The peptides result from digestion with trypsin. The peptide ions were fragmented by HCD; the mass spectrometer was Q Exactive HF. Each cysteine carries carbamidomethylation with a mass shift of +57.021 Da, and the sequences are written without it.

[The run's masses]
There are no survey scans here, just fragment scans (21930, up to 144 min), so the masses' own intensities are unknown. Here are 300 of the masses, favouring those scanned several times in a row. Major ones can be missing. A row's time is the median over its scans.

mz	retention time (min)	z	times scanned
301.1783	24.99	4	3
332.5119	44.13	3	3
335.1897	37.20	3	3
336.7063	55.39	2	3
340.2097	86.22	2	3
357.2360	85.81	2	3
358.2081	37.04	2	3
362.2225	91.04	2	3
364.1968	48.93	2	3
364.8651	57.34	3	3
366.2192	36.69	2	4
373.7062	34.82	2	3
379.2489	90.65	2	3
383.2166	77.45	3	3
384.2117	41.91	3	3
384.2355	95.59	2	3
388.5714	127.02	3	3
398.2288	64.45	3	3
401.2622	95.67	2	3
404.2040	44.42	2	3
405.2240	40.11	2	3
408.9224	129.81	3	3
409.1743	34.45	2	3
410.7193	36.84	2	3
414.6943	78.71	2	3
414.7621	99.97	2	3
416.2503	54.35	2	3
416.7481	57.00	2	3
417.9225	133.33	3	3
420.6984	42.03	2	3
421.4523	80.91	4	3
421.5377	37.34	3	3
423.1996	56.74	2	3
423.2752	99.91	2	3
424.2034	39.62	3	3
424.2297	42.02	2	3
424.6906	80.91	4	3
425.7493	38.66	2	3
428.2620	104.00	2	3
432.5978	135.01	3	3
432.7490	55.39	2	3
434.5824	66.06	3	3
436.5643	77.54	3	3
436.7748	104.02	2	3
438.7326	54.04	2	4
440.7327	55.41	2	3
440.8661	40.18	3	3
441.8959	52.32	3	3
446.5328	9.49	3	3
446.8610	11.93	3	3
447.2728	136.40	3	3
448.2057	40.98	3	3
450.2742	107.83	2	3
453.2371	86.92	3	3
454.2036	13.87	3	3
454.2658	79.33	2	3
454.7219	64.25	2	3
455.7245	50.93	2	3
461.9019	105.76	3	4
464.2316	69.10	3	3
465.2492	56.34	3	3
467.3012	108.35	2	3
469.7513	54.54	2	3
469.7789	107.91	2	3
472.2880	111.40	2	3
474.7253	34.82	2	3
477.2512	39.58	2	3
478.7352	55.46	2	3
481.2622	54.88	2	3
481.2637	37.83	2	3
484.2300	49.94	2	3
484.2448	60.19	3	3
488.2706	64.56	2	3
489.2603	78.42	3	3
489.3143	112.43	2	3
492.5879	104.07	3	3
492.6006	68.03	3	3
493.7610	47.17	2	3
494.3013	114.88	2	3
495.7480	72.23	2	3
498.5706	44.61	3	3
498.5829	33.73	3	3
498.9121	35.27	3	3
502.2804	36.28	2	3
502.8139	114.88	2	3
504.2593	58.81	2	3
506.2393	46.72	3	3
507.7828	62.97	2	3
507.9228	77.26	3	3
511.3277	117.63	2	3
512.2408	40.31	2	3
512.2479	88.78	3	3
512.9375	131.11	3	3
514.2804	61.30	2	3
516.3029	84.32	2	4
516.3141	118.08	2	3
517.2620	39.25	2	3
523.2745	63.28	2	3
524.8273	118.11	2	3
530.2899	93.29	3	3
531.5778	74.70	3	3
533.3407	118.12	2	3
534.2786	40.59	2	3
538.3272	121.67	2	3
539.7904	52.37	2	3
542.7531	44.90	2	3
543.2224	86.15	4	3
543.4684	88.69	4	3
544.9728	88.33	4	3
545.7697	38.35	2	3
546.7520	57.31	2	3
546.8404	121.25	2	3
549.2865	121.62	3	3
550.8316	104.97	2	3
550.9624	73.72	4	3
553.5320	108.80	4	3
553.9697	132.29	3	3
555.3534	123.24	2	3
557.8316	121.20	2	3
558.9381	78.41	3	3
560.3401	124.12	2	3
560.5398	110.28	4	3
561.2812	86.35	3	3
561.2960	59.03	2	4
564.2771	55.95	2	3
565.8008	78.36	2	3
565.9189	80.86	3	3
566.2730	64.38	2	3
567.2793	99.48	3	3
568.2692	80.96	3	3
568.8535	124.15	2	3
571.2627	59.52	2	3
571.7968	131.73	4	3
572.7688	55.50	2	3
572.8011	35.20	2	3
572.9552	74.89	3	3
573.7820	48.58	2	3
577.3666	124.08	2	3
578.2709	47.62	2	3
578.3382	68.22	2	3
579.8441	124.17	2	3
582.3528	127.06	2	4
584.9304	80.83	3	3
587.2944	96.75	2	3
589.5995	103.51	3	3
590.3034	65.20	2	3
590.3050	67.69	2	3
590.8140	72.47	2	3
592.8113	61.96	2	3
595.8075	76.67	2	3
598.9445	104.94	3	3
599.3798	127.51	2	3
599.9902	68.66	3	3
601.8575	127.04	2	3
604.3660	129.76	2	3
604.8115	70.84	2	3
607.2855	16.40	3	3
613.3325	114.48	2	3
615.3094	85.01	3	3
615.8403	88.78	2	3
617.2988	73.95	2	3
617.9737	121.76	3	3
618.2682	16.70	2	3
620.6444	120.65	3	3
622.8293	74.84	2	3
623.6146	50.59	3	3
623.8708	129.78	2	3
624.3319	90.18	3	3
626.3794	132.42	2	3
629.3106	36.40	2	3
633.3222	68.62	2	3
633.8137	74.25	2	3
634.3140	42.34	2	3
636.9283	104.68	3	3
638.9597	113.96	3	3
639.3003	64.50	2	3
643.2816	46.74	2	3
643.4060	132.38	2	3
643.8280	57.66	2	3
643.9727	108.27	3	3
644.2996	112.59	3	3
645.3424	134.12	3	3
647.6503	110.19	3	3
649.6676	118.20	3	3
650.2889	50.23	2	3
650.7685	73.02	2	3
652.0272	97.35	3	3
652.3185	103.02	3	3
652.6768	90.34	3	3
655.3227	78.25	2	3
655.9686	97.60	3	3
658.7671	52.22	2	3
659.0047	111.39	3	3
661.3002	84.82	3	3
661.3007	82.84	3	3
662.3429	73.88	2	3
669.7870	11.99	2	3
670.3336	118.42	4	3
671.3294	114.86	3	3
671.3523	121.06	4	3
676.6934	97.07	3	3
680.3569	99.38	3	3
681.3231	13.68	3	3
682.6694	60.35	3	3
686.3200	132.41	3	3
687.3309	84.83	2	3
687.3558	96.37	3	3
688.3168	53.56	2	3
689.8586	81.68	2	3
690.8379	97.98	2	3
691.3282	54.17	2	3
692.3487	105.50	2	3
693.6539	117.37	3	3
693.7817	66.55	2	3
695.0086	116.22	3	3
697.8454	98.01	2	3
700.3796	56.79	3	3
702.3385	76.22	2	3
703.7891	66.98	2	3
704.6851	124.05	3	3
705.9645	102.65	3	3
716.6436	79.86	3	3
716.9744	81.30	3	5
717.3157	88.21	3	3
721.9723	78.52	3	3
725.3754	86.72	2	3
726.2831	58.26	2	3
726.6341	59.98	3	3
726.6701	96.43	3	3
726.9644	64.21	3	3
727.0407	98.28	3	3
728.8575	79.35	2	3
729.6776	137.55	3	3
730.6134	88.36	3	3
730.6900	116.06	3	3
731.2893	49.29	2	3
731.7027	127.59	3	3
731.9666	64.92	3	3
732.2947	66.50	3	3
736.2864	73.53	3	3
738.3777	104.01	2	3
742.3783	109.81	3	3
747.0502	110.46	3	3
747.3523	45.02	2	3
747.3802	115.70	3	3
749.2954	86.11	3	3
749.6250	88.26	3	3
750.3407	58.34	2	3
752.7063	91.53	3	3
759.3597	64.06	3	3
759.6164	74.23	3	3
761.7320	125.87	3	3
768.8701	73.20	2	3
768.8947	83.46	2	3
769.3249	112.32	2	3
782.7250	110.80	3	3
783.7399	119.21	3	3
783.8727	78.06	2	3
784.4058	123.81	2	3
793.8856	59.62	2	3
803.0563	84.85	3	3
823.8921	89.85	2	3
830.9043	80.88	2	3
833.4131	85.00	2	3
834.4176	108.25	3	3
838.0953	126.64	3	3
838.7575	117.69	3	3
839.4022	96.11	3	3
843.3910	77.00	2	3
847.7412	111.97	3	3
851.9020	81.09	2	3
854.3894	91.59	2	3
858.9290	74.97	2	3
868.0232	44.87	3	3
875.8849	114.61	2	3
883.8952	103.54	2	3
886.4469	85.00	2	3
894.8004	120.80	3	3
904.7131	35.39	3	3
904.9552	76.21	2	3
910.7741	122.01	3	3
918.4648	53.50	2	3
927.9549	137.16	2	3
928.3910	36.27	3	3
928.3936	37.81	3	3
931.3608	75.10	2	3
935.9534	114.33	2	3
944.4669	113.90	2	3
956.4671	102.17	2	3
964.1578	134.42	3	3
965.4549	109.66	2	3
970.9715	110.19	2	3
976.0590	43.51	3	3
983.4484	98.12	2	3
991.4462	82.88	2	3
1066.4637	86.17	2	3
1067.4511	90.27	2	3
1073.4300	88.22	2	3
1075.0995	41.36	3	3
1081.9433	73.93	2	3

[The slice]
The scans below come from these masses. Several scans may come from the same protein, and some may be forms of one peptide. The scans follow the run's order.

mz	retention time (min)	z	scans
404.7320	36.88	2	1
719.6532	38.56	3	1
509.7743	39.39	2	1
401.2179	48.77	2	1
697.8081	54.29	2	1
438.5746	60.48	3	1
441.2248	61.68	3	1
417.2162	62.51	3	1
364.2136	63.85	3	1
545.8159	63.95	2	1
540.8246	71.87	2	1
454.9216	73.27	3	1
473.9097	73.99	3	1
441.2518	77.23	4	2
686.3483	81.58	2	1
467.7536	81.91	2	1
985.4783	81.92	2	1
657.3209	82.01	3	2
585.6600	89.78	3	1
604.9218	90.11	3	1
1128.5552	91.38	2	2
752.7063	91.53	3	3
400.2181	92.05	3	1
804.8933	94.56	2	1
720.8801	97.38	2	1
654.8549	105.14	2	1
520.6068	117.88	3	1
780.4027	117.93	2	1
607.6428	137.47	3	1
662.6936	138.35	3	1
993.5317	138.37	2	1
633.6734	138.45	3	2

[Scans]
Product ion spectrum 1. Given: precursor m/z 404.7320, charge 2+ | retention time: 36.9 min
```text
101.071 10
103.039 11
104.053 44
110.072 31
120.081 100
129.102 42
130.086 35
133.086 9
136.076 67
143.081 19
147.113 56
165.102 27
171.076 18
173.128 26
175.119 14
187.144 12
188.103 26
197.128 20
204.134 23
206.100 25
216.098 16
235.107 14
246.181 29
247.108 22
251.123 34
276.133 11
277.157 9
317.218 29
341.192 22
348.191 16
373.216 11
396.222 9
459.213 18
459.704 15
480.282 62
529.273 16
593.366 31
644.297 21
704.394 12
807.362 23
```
Ions assigned: 129.10 y1-H2O, 130.09 y1-NH3, 136.08 immonium Y, 147.11 y1, 188.10 a2, 216.10 b2, 246.18 y2, 317.22 y3, 348.19 int LYA, 396.22 precursor-NH3²⁺, 480.28 y4, 593.37 y5
Call: NTLYAVK
Chance of being right: 99%

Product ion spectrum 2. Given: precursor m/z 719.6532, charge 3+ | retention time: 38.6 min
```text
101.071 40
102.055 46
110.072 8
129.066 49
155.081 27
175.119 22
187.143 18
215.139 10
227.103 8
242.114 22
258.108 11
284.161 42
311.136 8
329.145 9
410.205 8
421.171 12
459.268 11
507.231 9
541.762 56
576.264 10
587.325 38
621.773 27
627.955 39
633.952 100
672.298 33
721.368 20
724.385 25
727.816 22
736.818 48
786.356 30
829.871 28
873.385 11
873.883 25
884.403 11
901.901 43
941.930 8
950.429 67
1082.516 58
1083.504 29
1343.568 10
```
Ions assigned: 101.07 a2, 102.06 immonium E, 110.07 immonium H, 129.07 b2, 155.08 int PG, 175.12 y1, 227.10 int EP, 242.11 int PGS, 258.11 b3, 329.15 int PGSS, 459.27 y4, 541.76 y10²⁺, 587.33 y6, 621.77 y11²⁺, 633.95 y18³⁺, 672.30 y12²⁺, 724.39 y7, 727.82 y13-H2O²⁺, 736.82 y13²⁺, 786.36 y14²⁺, 829.87 y15²⁺, 873.39 y16²⁺, 884.40 y8, 901.90 y17²⁺, 950.43 y18²⁺, 1082.52 y10
Call: GAEPGSSVETCPTCHGAGQVR
Chance of being right: 99%

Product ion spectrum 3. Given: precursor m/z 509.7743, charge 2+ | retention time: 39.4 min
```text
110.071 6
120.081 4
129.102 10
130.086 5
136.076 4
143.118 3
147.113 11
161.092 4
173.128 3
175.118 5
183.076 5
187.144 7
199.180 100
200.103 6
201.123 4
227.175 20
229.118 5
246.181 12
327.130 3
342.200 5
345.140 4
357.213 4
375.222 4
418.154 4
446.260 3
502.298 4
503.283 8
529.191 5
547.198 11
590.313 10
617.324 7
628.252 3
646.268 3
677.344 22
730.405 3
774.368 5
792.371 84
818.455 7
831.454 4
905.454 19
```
Ions assigned: 129.10 y1-H2O, 130.09 y1-NH3, 147.11 y1, 199.18 a2, 201.12 int LD-CO, 227.18 b2, 229.12 int LD, 246.18 y2, 342.20 b3, 345.14 int SGAE, 357.21 y3-H2O, 375.22 y3, 446.26 y4, 503.28 y5, 590.31 y6, 677.34 y7, 774.37 y8-H2O, 792.37 y8, 905.45 y9
Call: LLDSSGAEVK
Chance of being right: 99%

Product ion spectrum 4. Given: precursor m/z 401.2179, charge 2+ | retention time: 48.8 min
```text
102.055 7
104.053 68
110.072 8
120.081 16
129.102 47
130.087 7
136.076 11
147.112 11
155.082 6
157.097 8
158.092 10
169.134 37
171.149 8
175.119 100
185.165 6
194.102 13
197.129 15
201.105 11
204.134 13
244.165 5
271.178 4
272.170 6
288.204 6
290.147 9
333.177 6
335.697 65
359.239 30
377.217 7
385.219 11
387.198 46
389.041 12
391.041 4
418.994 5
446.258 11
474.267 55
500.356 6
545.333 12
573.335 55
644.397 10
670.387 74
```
Ions assigned: 104.05 immonium M, 158.09 y1-NH3, 169.13 int PV-CO, 175.12 y1, 197.13 int PV, 201.11 a2, 271.18 y2-NH3, 288.20 y2, 335.70 y6²⁺, 359.24 y3, 474.27 y4, 573.34 y5, 670.39 y6
Call: MPVDAIR
Chance of being right: 99%

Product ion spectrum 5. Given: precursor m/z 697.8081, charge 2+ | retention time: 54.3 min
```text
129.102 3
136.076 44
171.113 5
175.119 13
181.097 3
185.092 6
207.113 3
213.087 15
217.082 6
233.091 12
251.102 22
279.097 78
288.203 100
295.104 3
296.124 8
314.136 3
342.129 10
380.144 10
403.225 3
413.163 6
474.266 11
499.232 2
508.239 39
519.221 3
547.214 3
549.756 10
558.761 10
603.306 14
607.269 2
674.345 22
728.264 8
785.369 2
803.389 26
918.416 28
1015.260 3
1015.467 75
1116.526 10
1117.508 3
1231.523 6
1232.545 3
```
Ions assigned: 136.08 immonium Y, 175.12 y1, 185.09 int PD-CO, 213.09 int PD, 217.08 int DT, 251.10 a2, 279.10 b2, 296.12 int DTP-H2O, 314.14 int DTP, 342.13 int PDE, 380.14 b3, 403.23 y3, 413.16 int PDEA, 474.27 y4, 499.23 y9-H2O²⁺, 508.24 y9²⁺, 549.76 y10-H2O²⁺, 558.76 y10²⁺, 603.31 y5, 607.27 y11-H2O²⁺, 674.35 y6, 785.37 y7-H2O, 803.39 y7, 918.42 y8, 1015.47 y9, 1116.53 y10
Call: YDTPDEAEAD[Methyl]VR
Chance of being right: 70%
Close rivals: YDTPDEAEADVR[Methyl] (10%)

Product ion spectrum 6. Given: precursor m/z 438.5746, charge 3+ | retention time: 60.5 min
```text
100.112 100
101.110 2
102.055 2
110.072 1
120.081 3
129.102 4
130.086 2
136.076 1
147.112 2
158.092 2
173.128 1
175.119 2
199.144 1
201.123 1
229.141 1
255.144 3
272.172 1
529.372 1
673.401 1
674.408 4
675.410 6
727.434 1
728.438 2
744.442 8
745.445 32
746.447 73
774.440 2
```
Ions assigned: 102.06 immonium E, 129.10 y1-H2O, 130.09 y1-NH3, 147.11 y1, 158.09 a2, 255.14 a3, 529.37 y5
Call: NAPAGSESAVALVK
Chance of being right: 60%

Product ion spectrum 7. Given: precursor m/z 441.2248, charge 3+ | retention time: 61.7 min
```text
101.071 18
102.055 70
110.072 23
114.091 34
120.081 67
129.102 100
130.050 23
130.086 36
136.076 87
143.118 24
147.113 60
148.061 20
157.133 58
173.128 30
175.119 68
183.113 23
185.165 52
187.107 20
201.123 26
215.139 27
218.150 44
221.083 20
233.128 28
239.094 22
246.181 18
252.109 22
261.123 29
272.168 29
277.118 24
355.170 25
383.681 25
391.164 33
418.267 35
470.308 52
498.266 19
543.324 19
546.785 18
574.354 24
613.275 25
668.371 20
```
Ions assigned: 102.06 immonium E, 120.08 immonium F, 129.10 y1-H2O, 130.09 y1-NH3, 147.11 y1, 201.12 y2-NH3, 218.15 y2, 277.12 b2, 391.16 b3, 418.27 y4, 574.35 y6
Call: FENVEEGVTVAK
Chance of being right: 99%

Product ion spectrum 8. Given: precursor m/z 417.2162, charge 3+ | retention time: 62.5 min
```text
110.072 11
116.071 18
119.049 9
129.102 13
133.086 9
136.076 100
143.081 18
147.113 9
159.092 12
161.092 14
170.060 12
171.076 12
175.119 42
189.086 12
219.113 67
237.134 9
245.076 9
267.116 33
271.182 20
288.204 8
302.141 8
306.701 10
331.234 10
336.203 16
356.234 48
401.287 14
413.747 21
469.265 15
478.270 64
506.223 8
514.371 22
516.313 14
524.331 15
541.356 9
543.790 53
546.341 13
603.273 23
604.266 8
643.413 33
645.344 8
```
Ions assigned: 136.08 immonium Y, 175.12 y1, 245.08 int ED, 267.12 a2, 271.18 y4²⁺, 306.70 y5²⁺, 356.23 y6²⁺, 413.75 y7²⁺, 469.27 y8-H2O²⁺, 478.27 y8²⁺, 524.33 y4-NH3, 541.36 y4, 543.79 y9²⁺
Call: YMEDVAPLRR
Chance of being right: 99%
Further peaks fit a co-eluting peptide: HVVPIVPDESR/3 at m/z 416.56, with 237.13 b2, 336.20 b3, 506.22 y4, 546.34 b5, 603.27 y5

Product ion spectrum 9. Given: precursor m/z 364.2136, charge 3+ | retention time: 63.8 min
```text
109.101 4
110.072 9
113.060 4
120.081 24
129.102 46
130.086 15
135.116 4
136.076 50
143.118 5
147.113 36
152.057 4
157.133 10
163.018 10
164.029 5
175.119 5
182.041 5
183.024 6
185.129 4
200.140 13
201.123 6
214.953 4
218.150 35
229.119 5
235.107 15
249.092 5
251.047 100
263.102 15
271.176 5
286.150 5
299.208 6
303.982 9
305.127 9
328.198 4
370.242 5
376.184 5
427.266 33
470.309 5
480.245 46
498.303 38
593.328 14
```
Ions assigned: 120.08 immonium F, 129.10 y1-H2O, 130.09 y1-NH3, 147.11 y1, 157.13 int AL-CO, 185.13 int AL, 200.14 b2, 201.12 y2-NH3, 218.15 y2, 229.12 int LD, 235.11 int DF-CO, 263.10 int DF, 299.21 b3, 370.24 b4, 376.18 int LDF, 427.27 b5, 470.31 a6, 480.25 y4, 498.30 b6, 593.33 y5
Call: KAVAGALDFAK
Chance of being right: 99%

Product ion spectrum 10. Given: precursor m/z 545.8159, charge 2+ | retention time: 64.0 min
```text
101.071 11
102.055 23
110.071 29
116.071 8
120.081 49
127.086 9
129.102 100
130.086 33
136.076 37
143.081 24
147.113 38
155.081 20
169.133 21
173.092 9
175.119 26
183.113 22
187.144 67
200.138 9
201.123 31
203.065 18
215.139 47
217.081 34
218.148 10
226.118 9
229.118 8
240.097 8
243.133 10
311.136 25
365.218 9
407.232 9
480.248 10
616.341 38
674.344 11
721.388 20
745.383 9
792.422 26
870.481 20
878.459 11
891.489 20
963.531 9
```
The same neutral mass as scan 9, at another charge and at about the same time. The peaks in common include that scan's b2, y1, y2 and y4.
Ions assigned: 120.08 immonium F, 129.10 y1-H2O, 130.09 y1-NH3, 147.11 y1, 183.11 b2-NH3, 200.14 b2, 201.12 y2-NH3, 218.15 y2, 365.22 y3, 480.25 y4, 721.39 y7, 792.42 y8, 891.49 y9
Call: KAVAGALDFAK
Chance of being right: 99%

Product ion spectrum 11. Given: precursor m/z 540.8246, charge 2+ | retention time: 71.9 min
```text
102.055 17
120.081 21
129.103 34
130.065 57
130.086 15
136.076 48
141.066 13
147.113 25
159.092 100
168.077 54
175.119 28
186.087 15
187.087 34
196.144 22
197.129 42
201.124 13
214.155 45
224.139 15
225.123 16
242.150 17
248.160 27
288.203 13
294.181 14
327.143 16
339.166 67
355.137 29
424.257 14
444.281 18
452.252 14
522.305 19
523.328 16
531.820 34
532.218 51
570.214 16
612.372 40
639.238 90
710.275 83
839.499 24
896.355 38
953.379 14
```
Ions assigned: 129.10 y1-H2O, 130.09 y1-NH3, 147.11 y1, 214.16 a2, 224.14 b2-H2O, 225.12 b2-NH3, 242.15 b2, 248.16 y2, 294.18 int PPV, 339.17 b3-NH3, 444.28 y4, 452.25 b4-NH3, 522.31 b5-H2O, 523.33 y5-H2O, 531.82 precursor-H2O²⁺, 612.37 y6, 839.50 y8
Call: QLNLAPPVTK
Chance of being right: 99%

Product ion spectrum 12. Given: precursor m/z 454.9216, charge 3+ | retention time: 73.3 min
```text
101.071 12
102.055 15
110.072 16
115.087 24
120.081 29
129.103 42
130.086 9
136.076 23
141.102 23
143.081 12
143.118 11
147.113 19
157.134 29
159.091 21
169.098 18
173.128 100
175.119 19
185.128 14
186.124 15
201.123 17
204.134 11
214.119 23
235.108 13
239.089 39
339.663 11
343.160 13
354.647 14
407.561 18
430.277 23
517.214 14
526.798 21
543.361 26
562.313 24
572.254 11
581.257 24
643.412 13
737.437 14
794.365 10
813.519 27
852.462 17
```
Ions assigned: 110.07 immonium H, 115.09 a2, 143.08 b2, 175.12 y1, 407.56 y12³⁺, 430.28 y4, 526.80 y10²⁺, 543.36 y5, 562.31 y11²⁺, 737.44 y7, 852.46 y8
Call: AAPASIDGHLALAR
Chance of being right: 99%

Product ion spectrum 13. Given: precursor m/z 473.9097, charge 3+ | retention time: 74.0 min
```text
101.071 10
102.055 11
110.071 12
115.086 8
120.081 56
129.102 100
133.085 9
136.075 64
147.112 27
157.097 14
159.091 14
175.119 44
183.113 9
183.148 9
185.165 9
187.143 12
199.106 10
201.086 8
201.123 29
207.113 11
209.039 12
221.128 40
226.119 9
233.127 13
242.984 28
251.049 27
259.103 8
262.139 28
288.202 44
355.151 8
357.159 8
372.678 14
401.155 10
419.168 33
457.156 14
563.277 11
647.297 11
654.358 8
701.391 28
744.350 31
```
Ions assigned: 102.06 immonium E, 120.08 immonium F, 175.12 y1, 288.20 y2, 372.68 y6²⁺, 457.16 int PEDD, 563.28 b5, 647.30 y5, 744.35 y6
Call: KFATDIPEDDLR
Chance of being right: 90%

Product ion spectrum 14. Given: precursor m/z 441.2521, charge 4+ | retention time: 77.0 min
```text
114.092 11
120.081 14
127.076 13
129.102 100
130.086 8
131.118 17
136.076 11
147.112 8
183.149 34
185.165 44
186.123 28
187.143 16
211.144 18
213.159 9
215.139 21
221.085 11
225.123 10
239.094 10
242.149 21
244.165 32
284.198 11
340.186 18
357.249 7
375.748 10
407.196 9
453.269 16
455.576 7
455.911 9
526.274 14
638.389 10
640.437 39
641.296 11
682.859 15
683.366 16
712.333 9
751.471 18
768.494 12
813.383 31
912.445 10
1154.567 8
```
Ions assigned: 129.10 y1-H2O, 130.09 y1-NH3, 147.11 y1, 185.17 a2, 213.16 b2, 340.19 int PIE, 407.20 y7²⁺, 453.27 int PIEL, 455.58 y12³⁺, 455.91 y12³⁺ isotope, 526.27 y4, 641.30 y5, 682.86 y12²⁺, 683.37 y12²⁺ isotope, 712.33 y6, 813.38 y7, 912.45 y8, 1154.57 y10
Call: VLGKPIELVTADHQNK
Chance of being right: 99%

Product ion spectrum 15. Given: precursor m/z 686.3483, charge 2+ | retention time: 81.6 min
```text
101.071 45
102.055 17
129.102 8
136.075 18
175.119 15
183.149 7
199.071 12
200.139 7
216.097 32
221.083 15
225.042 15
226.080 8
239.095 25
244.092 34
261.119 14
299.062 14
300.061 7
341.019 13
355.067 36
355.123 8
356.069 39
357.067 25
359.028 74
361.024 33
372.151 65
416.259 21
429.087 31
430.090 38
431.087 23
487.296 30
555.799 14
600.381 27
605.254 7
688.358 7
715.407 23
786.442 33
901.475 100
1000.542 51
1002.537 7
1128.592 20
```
Ions assigned: none made
Call: no reliable match

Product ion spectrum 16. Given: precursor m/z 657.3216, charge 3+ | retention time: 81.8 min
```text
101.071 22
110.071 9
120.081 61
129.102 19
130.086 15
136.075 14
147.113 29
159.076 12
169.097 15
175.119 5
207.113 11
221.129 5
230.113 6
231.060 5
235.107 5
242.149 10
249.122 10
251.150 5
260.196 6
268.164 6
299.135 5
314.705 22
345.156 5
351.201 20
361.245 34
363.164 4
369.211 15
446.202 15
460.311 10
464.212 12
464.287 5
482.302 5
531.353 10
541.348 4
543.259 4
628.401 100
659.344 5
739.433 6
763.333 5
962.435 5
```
Ions assigned: 101.07 immonium Q, 120.08 immonium F, 129.10 y1-H2O, 130.09 y1-NH3, 147.11 y1, 169.10 int PA, 207.11 a2, 221.13 int TF-CO, 230.11 int QT, 231.06 int DD, 235.11 b2, 249.12 int TF, 260.20 y2, 268.16 int PAV, 314.71 y6²⁺, 345.16 b3-H2O, 361.25 y3, 363.16 b3, 369.21 int PAVT, 446.20 b4-H2O, 460.31 y4, 464.21 b4, 531.35 y5, 628.40 y6, 739.43 y7-NH3
Call: FSQTFSTADDNQPAVTIK
Chance of being right: 99%

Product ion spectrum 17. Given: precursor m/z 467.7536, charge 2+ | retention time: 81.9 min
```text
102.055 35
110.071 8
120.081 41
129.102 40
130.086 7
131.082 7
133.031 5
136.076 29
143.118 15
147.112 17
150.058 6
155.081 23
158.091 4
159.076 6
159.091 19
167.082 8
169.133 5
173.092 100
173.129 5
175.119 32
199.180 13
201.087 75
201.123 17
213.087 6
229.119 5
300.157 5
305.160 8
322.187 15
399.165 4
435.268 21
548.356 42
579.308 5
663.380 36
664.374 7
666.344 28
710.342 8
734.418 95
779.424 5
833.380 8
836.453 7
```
Ions assigned: 102.06 immonium E, 120.08 immonium F, 158.09 y1-NH3, 173.09 a2, 175.12 y1, 201.09 b2, 201.12 int DL-CO, 229.12 int DL, 300.16 int ADL, 305.16 y2-NH3, 322.19 y2, 435.27 y3, 548.36 y4, 663.38 y5, 734.42 y6
Call: AEADLIFR
Chance of being right: 99%

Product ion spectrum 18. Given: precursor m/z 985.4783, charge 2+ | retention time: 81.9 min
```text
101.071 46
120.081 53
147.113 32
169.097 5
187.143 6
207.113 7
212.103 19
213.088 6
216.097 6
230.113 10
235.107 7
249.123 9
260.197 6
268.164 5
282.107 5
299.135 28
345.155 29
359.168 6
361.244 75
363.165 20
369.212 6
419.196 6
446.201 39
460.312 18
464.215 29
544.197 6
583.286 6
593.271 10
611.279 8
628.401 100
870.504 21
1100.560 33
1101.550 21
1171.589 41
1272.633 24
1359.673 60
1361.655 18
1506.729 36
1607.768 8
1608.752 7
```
The same neutral mass as scan 16, in a different charge state and at about the same time. Recurring here: that scan's b2, b3, b4, y1, y2, y3, y4 and y6.
Ions assigned: 101.07 immonium Q, 120.08 immonium F, 147.11 y1, 169.10 int PA, 207.11 a2, 212.10 int QT-H2O, 216.10 int SQ, 230.11 int QT, 235.11 b2, 249.12 int TF, 260.20 y2, 268.16 int PAV, 345.16 b3-H2O, 361.24 y3, 363.17 b3, 369.21 int PAVT, 446.20 b4-H2O, 460.31 y4, 464.22 b4, 583.29 a5, 593.27 b5-H2O, 611.28 b5, 628.40 y6, 870.50 y8, 1100.56 y10, 1171.59 y11, 1272.63 y12, 1359.67 y13, 1506.73 y14, 1607.77 y15
Call: FSQTFSTADDNQPAVTIK
Chance of being right: 99%

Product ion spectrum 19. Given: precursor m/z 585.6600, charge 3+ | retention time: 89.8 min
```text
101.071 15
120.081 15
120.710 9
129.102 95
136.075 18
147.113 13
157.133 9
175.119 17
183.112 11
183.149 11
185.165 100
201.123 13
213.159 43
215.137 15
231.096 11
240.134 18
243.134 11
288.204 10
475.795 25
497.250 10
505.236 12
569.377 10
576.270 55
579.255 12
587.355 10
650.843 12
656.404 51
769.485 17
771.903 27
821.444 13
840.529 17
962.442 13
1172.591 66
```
Ions assigned: 175.12 y1, 185.17 a2, 213.16 b2, 215.14 int LE-CO, 243.13 int LE, 505.24 y4, 576.27 y5, 650.84 y12²⁺, 771.90 y14²⁺, 821.44 y15²⁺, 962.44 y9, 1172.59 y11
Call: LVLEKPLGTDLASNER
Chance of being right: 99%

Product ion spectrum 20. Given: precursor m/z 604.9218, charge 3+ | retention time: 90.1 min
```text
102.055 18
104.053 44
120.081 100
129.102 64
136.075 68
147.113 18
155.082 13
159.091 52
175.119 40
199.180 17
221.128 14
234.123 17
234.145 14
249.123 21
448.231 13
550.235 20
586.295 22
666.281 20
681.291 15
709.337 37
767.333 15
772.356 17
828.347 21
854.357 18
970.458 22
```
Ions assigned: 104.05 immonium M, 120.08 immonium F, 129.10 y1-H2O, 136.08 immonium Y, 147.11 y1, 155.08 int PG, 221.13 a2, 234.15 y2, 249.12 b2, 666.28 y6, 681.29 b6, 767.33 y7, 828.35 b7, 854.36 y8
Call: FTYDPGFMSTASCNSK
Chance of being right: 99%

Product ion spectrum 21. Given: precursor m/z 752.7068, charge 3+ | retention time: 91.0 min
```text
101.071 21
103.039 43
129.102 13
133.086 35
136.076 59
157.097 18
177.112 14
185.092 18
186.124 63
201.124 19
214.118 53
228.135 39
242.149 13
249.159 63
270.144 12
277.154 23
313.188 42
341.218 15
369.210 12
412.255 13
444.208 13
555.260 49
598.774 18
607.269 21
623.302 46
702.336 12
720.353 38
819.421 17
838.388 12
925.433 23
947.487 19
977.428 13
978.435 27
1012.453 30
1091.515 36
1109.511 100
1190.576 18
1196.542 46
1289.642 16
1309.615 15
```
Ions assigned: 101.07 immonium Q, 129.10 y1-H2O, 136.08 immonium Y, 157.10 int SP-CO, 185.09 int SP, 201.12 int IS, 228.14 int VQ, 242.15 int QI, 249.16 a2, 277.15 b2, 341.22 int IVQ, 555.26 y10²⁺, 598.77 y11²⁺, 607.27 b6, 623.30 y5, 702.34 b7-H2O, 720.35 b7, 819.42 b8, 838.39 y7, 925.43 y8, 947.49 b9, 1012.45 y9, 1091.52 y10-H2O, 1109.51 y10, 1196.54 y11, 1309.62 y12
Call: IYSDAGIVQISPSSTNPDYTK
Chance of being right: 99%

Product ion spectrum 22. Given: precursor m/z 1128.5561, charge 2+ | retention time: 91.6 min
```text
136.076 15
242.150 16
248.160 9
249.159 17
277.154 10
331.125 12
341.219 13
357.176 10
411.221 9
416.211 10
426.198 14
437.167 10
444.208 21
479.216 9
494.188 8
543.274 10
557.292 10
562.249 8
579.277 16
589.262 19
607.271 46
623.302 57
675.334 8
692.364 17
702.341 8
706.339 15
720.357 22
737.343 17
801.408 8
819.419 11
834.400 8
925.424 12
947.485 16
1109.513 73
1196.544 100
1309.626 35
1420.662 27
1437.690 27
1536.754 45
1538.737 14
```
The same neutral mass as scan 21, at another charge. The peaks in common include that scan's b7, b8, b9, y5, y8, y10, y11 and y12.
Ions assigned: 136.08 immonium Y, 242.15 int QI, 248.16 y2, 249.16 a2, 277.15 b2, 331.13 int SDAG, 341.22 int IVQ, 357.18 int DAGI, 411.22 y3, 437.17 int YSDA, 479.22 b4, 579.28 a6, 589.26 b6-H2O, 607.27 b6, 623.30 y5, 692.36 a7, 702.34 b7-H2O, 720.36 b7, 737.34 y6, 801.41 b8-H2O, 819.42 b8, 925.42 y8, 947.49 b9, 1109.51 y10, 1196.54 y11, 1309.63 y12, 1420.66 y13-NH3, 1437.69 y13, 1536.75 y14
Call: IYSDAGIVQISPSSTNPDYTK
Chance of being right: 99%

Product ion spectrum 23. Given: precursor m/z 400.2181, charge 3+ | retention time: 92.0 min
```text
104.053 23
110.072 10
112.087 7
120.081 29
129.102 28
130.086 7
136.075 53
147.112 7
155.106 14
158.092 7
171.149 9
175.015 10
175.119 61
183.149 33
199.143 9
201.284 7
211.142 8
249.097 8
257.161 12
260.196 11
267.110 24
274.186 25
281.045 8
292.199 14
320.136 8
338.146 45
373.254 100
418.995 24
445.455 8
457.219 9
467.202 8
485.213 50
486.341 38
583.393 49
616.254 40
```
Ions assigned: 104.05 immonium M, 110.07 immonium H, 112.09 immonium R-NH3, 120.08 immonium F, 158.09 y1-NH3, 171.15 int VV-CO, 175.12 y1, 183.15 int PI-CO, 199.14 int VV, 211.14 int PI, 249.10 b2-H2O, 257.16 y2-NH3, 267.11 b2, 274.19 y2, 292.20 y5²⁺, 320.14 b3-H2O, 338.15 b3, 373.25 y3, 457.22 a4, 467.20 b4-H2O, 485.21 b4, 486.34 y4, 583.39 y5, 616.25 b5
Call: EHAFMPIVVR
Chance of being right: 99%

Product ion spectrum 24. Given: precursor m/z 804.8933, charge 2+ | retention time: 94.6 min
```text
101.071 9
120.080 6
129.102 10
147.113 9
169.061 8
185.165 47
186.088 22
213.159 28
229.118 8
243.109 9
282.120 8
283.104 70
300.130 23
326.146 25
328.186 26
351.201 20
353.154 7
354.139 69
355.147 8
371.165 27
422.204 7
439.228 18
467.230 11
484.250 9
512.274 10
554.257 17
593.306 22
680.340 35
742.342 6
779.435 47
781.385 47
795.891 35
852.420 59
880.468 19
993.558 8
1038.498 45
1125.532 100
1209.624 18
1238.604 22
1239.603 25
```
Ions assigned: 101.07 a1, 120.08 immonium F, 129.10 y1-H2O, 147.11 y1, 169.06 b2-NH3, 186.09 b2, 243.11 int GNA, 282.12 b3-H2O, 283.10 b3-NH3, 300.13 b3, 351.20 y3, 353.15 b4-H2O, 354.14 b4-NH3, 371.17 b4, 467.23 b5-NH3, 484.25 b5, 554.26 b6-NH3, 593.31 y6, 680.34 y7, 781.39 y8, 795.89 precursor-H2O²⁺, 852.42 y9, 1038.50 y10, 1125.53 y11, 1238.60 y12, 1239.60 y12 isotope
Call: QGNALSWATSGGQGFK
Chance of being right: 99%

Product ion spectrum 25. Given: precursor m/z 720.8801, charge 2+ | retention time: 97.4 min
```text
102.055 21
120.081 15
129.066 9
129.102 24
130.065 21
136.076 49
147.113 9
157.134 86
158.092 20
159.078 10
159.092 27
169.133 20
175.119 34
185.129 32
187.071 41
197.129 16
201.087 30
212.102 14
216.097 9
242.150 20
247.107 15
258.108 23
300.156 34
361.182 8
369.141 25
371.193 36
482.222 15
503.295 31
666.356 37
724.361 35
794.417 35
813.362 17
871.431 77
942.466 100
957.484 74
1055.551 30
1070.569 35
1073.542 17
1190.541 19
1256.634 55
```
Ions assigned: 102.06 immonium E, 136.08 immonium Y, 157.13 a2, 158.09 y1-NH3, 159.08 int SA, 175.12 y1, 185.13 b2, 242.15 b3, 300.16 int IGE, 371.19 b4, 503.30 y5, 666.36 y6, 794.42 y7, 957.48 y8, 1070.57 y9, 1256.63 y11
Call: AIGELYQYGLSAR
Chance of being right: 99%
Further peaks fit a co-eluting peptide: EGAELAFTYVGER/2 at m/z 721.35, with 187.07 b2, 258.11 b3, 361.18 y3, 724.36 y6, 871.43 y7, 942.47 y8, 1055.55 y9

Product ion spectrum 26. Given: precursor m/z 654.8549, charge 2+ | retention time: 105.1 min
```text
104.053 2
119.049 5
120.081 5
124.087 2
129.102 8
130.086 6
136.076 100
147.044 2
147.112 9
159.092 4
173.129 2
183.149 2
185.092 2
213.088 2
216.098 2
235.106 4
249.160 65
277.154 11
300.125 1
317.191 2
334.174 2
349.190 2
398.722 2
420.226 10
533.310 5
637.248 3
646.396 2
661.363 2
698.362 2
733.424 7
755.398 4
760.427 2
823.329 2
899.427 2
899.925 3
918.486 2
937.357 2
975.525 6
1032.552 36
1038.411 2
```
Ions assigned: 104.05 immonium M, 129.10 y1-H2O, 130.09 y1-NH3, 136.08 immonium Y, 147.11 y1, 216.10 int QS, 249.16 a2, 277.15 b2, 334.17 b3, 349.19 y3, 420.23 y4, 533.31 y5, 646.40 y6, 733.42 y7, 975.53 y10, 1032.55 y11
Call: YLGGGQSLLAAMK
Chance of being right: 99%

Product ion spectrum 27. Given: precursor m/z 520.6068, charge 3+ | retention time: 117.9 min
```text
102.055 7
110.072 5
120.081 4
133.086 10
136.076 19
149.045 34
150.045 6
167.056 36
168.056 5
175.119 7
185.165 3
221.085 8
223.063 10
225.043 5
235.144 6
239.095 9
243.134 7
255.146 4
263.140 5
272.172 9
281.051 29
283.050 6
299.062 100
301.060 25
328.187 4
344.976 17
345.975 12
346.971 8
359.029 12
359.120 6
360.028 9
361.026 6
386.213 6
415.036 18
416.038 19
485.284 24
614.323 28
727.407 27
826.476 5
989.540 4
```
Ions assigned: 102.06 immonium E, 136.08 immonium Y, 175.12 y1, 255.15 y2-NH3, 272.17 y2, 328.19 int DIV, 359.12 b4, 386.21 y3, 485.28 y4, 614.32 y5, 727.41 y6, 826.48 y7, 989.54 y8
Call: GGEDIVYVLEVNPR
Chance of being right: 99%

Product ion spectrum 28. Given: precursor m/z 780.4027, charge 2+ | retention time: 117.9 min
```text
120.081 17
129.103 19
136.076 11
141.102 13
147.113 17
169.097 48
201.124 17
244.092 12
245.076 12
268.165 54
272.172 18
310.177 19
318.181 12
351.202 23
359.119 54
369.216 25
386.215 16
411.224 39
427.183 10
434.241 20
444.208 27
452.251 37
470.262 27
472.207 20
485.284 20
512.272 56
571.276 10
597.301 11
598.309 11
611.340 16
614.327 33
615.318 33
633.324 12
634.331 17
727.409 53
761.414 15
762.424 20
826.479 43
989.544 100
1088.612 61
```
The same neutral mass as scan 27, in a different charge state and at about the same time. Recurring here: that scan's b4, y2, y3, y4, y5, y6, y7 and y8.
Ions assigned: 136.08 immonium Y, 244.09 b3, 245.08 int ED, 272.17 y2, 359.12 b4, 386.22 y3, 444.21 a5, 472.21 b5, 485.28 y4, 571.28 b6, 597.30 y5-NH3, 614.33 y5, 727.41 y6, 826.48 y7, 989.54 y8, 1088.61 y9
Call: GGEDIVYVLEVNPR
Chance of being right: 90%

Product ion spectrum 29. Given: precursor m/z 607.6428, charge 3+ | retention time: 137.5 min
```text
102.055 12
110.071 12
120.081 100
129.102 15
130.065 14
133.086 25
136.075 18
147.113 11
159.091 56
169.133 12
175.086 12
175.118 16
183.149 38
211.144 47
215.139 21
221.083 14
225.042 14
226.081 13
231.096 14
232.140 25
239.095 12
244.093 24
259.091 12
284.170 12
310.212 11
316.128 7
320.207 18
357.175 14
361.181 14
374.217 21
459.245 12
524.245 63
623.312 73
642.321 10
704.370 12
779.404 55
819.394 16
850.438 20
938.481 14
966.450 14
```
Ions assigned: 102.06 a1, 136.08 immonium Y, 159.09 immonium W, 175.12 y1, 226.08 b2-H2O, 232.14 y2, 244.09 b2, 357.18 b3, 361.18 y3, 524.25 y4, 623.31 y5, 642.32 b5, 704.37 y6-H2O, 779.40 y7, 850.44 y8
Call: ENIWVTDLAGVVYEGR
Chance of being right: 99%

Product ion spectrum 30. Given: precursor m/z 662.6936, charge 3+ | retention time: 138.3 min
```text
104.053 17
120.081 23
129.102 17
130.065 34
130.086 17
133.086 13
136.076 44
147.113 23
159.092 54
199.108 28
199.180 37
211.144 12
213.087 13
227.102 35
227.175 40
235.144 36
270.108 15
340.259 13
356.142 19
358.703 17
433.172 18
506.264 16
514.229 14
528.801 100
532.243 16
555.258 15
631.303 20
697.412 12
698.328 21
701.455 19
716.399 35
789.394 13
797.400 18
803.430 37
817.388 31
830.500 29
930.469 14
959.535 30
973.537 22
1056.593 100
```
Ions assigned: 129.10 y1-H2O, 130.09 y1-NH3, 136.08 immonium Y, 147.11 y1, 159.09 immonium W, 199.11 int PE-CO, 211.14 int LP, 213.09 int PD, 227.10 int PE, 235.14 a2, 270.11 int GPD, 433.17 int YGPD, 514.23 b5-H2O, 528.80 y9²⁺, 532.24 b5, 631.30 b6, 701.46 y6, 789.39 a7, 817.39 b7, 830.50 y7, 930.47 b8, 959.54 y8, 1056.59 y9
Call: VYGPDVWLPEETLQVLK
Chance of being right: 99%

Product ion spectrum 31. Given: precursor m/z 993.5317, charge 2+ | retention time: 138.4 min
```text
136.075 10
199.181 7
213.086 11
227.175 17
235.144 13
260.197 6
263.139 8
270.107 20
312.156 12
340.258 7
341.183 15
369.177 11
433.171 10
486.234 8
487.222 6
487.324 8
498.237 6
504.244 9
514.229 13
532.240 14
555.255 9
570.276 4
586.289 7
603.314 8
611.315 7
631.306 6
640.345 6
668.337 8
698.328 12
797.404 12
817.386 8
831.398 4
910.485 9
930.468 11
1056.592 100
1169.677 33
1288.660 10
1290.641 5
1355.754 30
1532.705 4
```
The same neutral mass as scan 30, in a different charge state and at about the same time. The peaks in common include scan 30's b5, b6, b7, b8 and y9.
Ions assigned: 136.08 immonium Y, 213.09 int PD, 235.14 a2, 260.20 y2, 263.14 b2, 270.11 int GPD, 312.16 int PDV, 369.18 int GPDV, 433.17 int YGPD, 487.32 y4, 498.24 int PDVW, 504.24 a5, 514.23 b5-H2O, 532.24 b5, 570.28 int PEETL, 603.31 a6, 611.32 int PDVWL, 631.31 b6, 817.39 b7, 930.47 b8, 1056.59 y9, 1169.68 y10, 1355.75 y11
Call: VYGPDVWLPEETLQVLK
Chance of being right: 90%

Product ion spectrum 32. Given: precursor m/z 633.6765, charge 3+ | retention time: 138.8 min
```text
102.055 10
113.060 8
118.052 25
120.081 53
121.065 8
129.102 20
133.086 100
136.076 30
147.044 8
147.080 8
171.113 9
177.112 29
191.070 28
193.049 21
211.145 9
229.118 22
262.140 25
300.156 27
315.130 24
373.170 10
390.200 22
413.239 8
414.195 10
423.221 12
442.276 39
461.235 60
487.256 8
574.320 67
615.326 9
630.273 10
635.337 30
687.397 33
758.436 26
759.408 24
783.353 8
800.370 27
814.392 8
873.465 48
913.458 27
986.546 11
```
Ions assigned: 129.10 y1-H2O, 171.11 b2, 262.14 y2, 300.16 int DAI, 315.13 int ADQ, 373.17 y3-NH3, 390.20 y3, 413.24 int DAIL, 414.20 b4, 461.24 y4, 574.32 y5, 687.40 y6, 758.44 y7, 783.35 b8-NH3, 800.37 b8, 873.47 y8, 913.46 b9, 986.55 y9
Call: VADQISDAILDAILAQDK
Chance of being right: 99%

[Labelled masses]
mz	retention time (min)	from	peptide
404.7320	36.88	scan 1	NTLYAVK
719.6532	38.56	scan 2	GAEPGSSVETCPTCHGAGQVR
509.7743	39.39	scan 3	LLDSSGAEVK
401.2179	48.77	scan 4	MPVDAIR
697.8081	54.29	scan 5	YDTPDEAEAD[Methyl]VR (uncertain)
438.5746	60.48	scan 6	NAPAGSESAVALVK (uncertain)
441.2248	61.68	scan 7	FENVEEGVTVAK
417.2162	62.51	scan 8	YMEDVAPLRR
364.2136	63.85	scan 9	KAVAGALDFAK
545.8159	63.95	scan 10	KAVAGALDFAK
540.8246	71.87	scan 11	QLNLAPPVTK
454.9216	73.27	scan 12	AAPASIDGHLALAR
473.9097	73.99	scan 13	KFATDIPEDDLR
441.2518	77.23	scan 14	VLGKPIELVTADHQNK
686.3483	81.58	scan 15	unknown
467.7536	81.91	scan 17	AEADLIFR
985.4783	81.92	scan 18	FSQTFSTADDNQPAVTIK
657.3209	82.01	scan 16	FSQTFSTADDNQPAVTIK
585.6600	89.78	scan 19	LVLEKPLGTDLASNER
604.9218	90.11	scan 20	FTYDPGFMSTASCNSK
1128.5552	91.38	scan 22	IYSDAGIVQISPSSTNPDYTK
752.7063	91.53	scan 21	IYSDAGIVQISPSSTNPDYTK
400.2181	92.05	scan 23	EHAFMPIVVR
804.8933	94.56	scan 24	QGNALSWATSGGQGFK
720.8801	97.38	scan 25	AIGELYQYGLSAR
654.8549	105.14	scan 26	YLGGGQSLLAAMK
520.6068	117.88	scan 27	GGEDIVYVLEVNPR
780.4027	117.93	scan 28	GGEDIVYVLEVNPR
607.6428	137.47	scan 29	ENIWVTDLAGVVYEGR
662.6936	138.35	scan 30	VYGPDVWLPEETLQVLK
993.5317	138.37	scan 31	VYGPDVWLPEETLQVLK
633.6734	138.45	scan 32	VADQISDAILDAILAQDK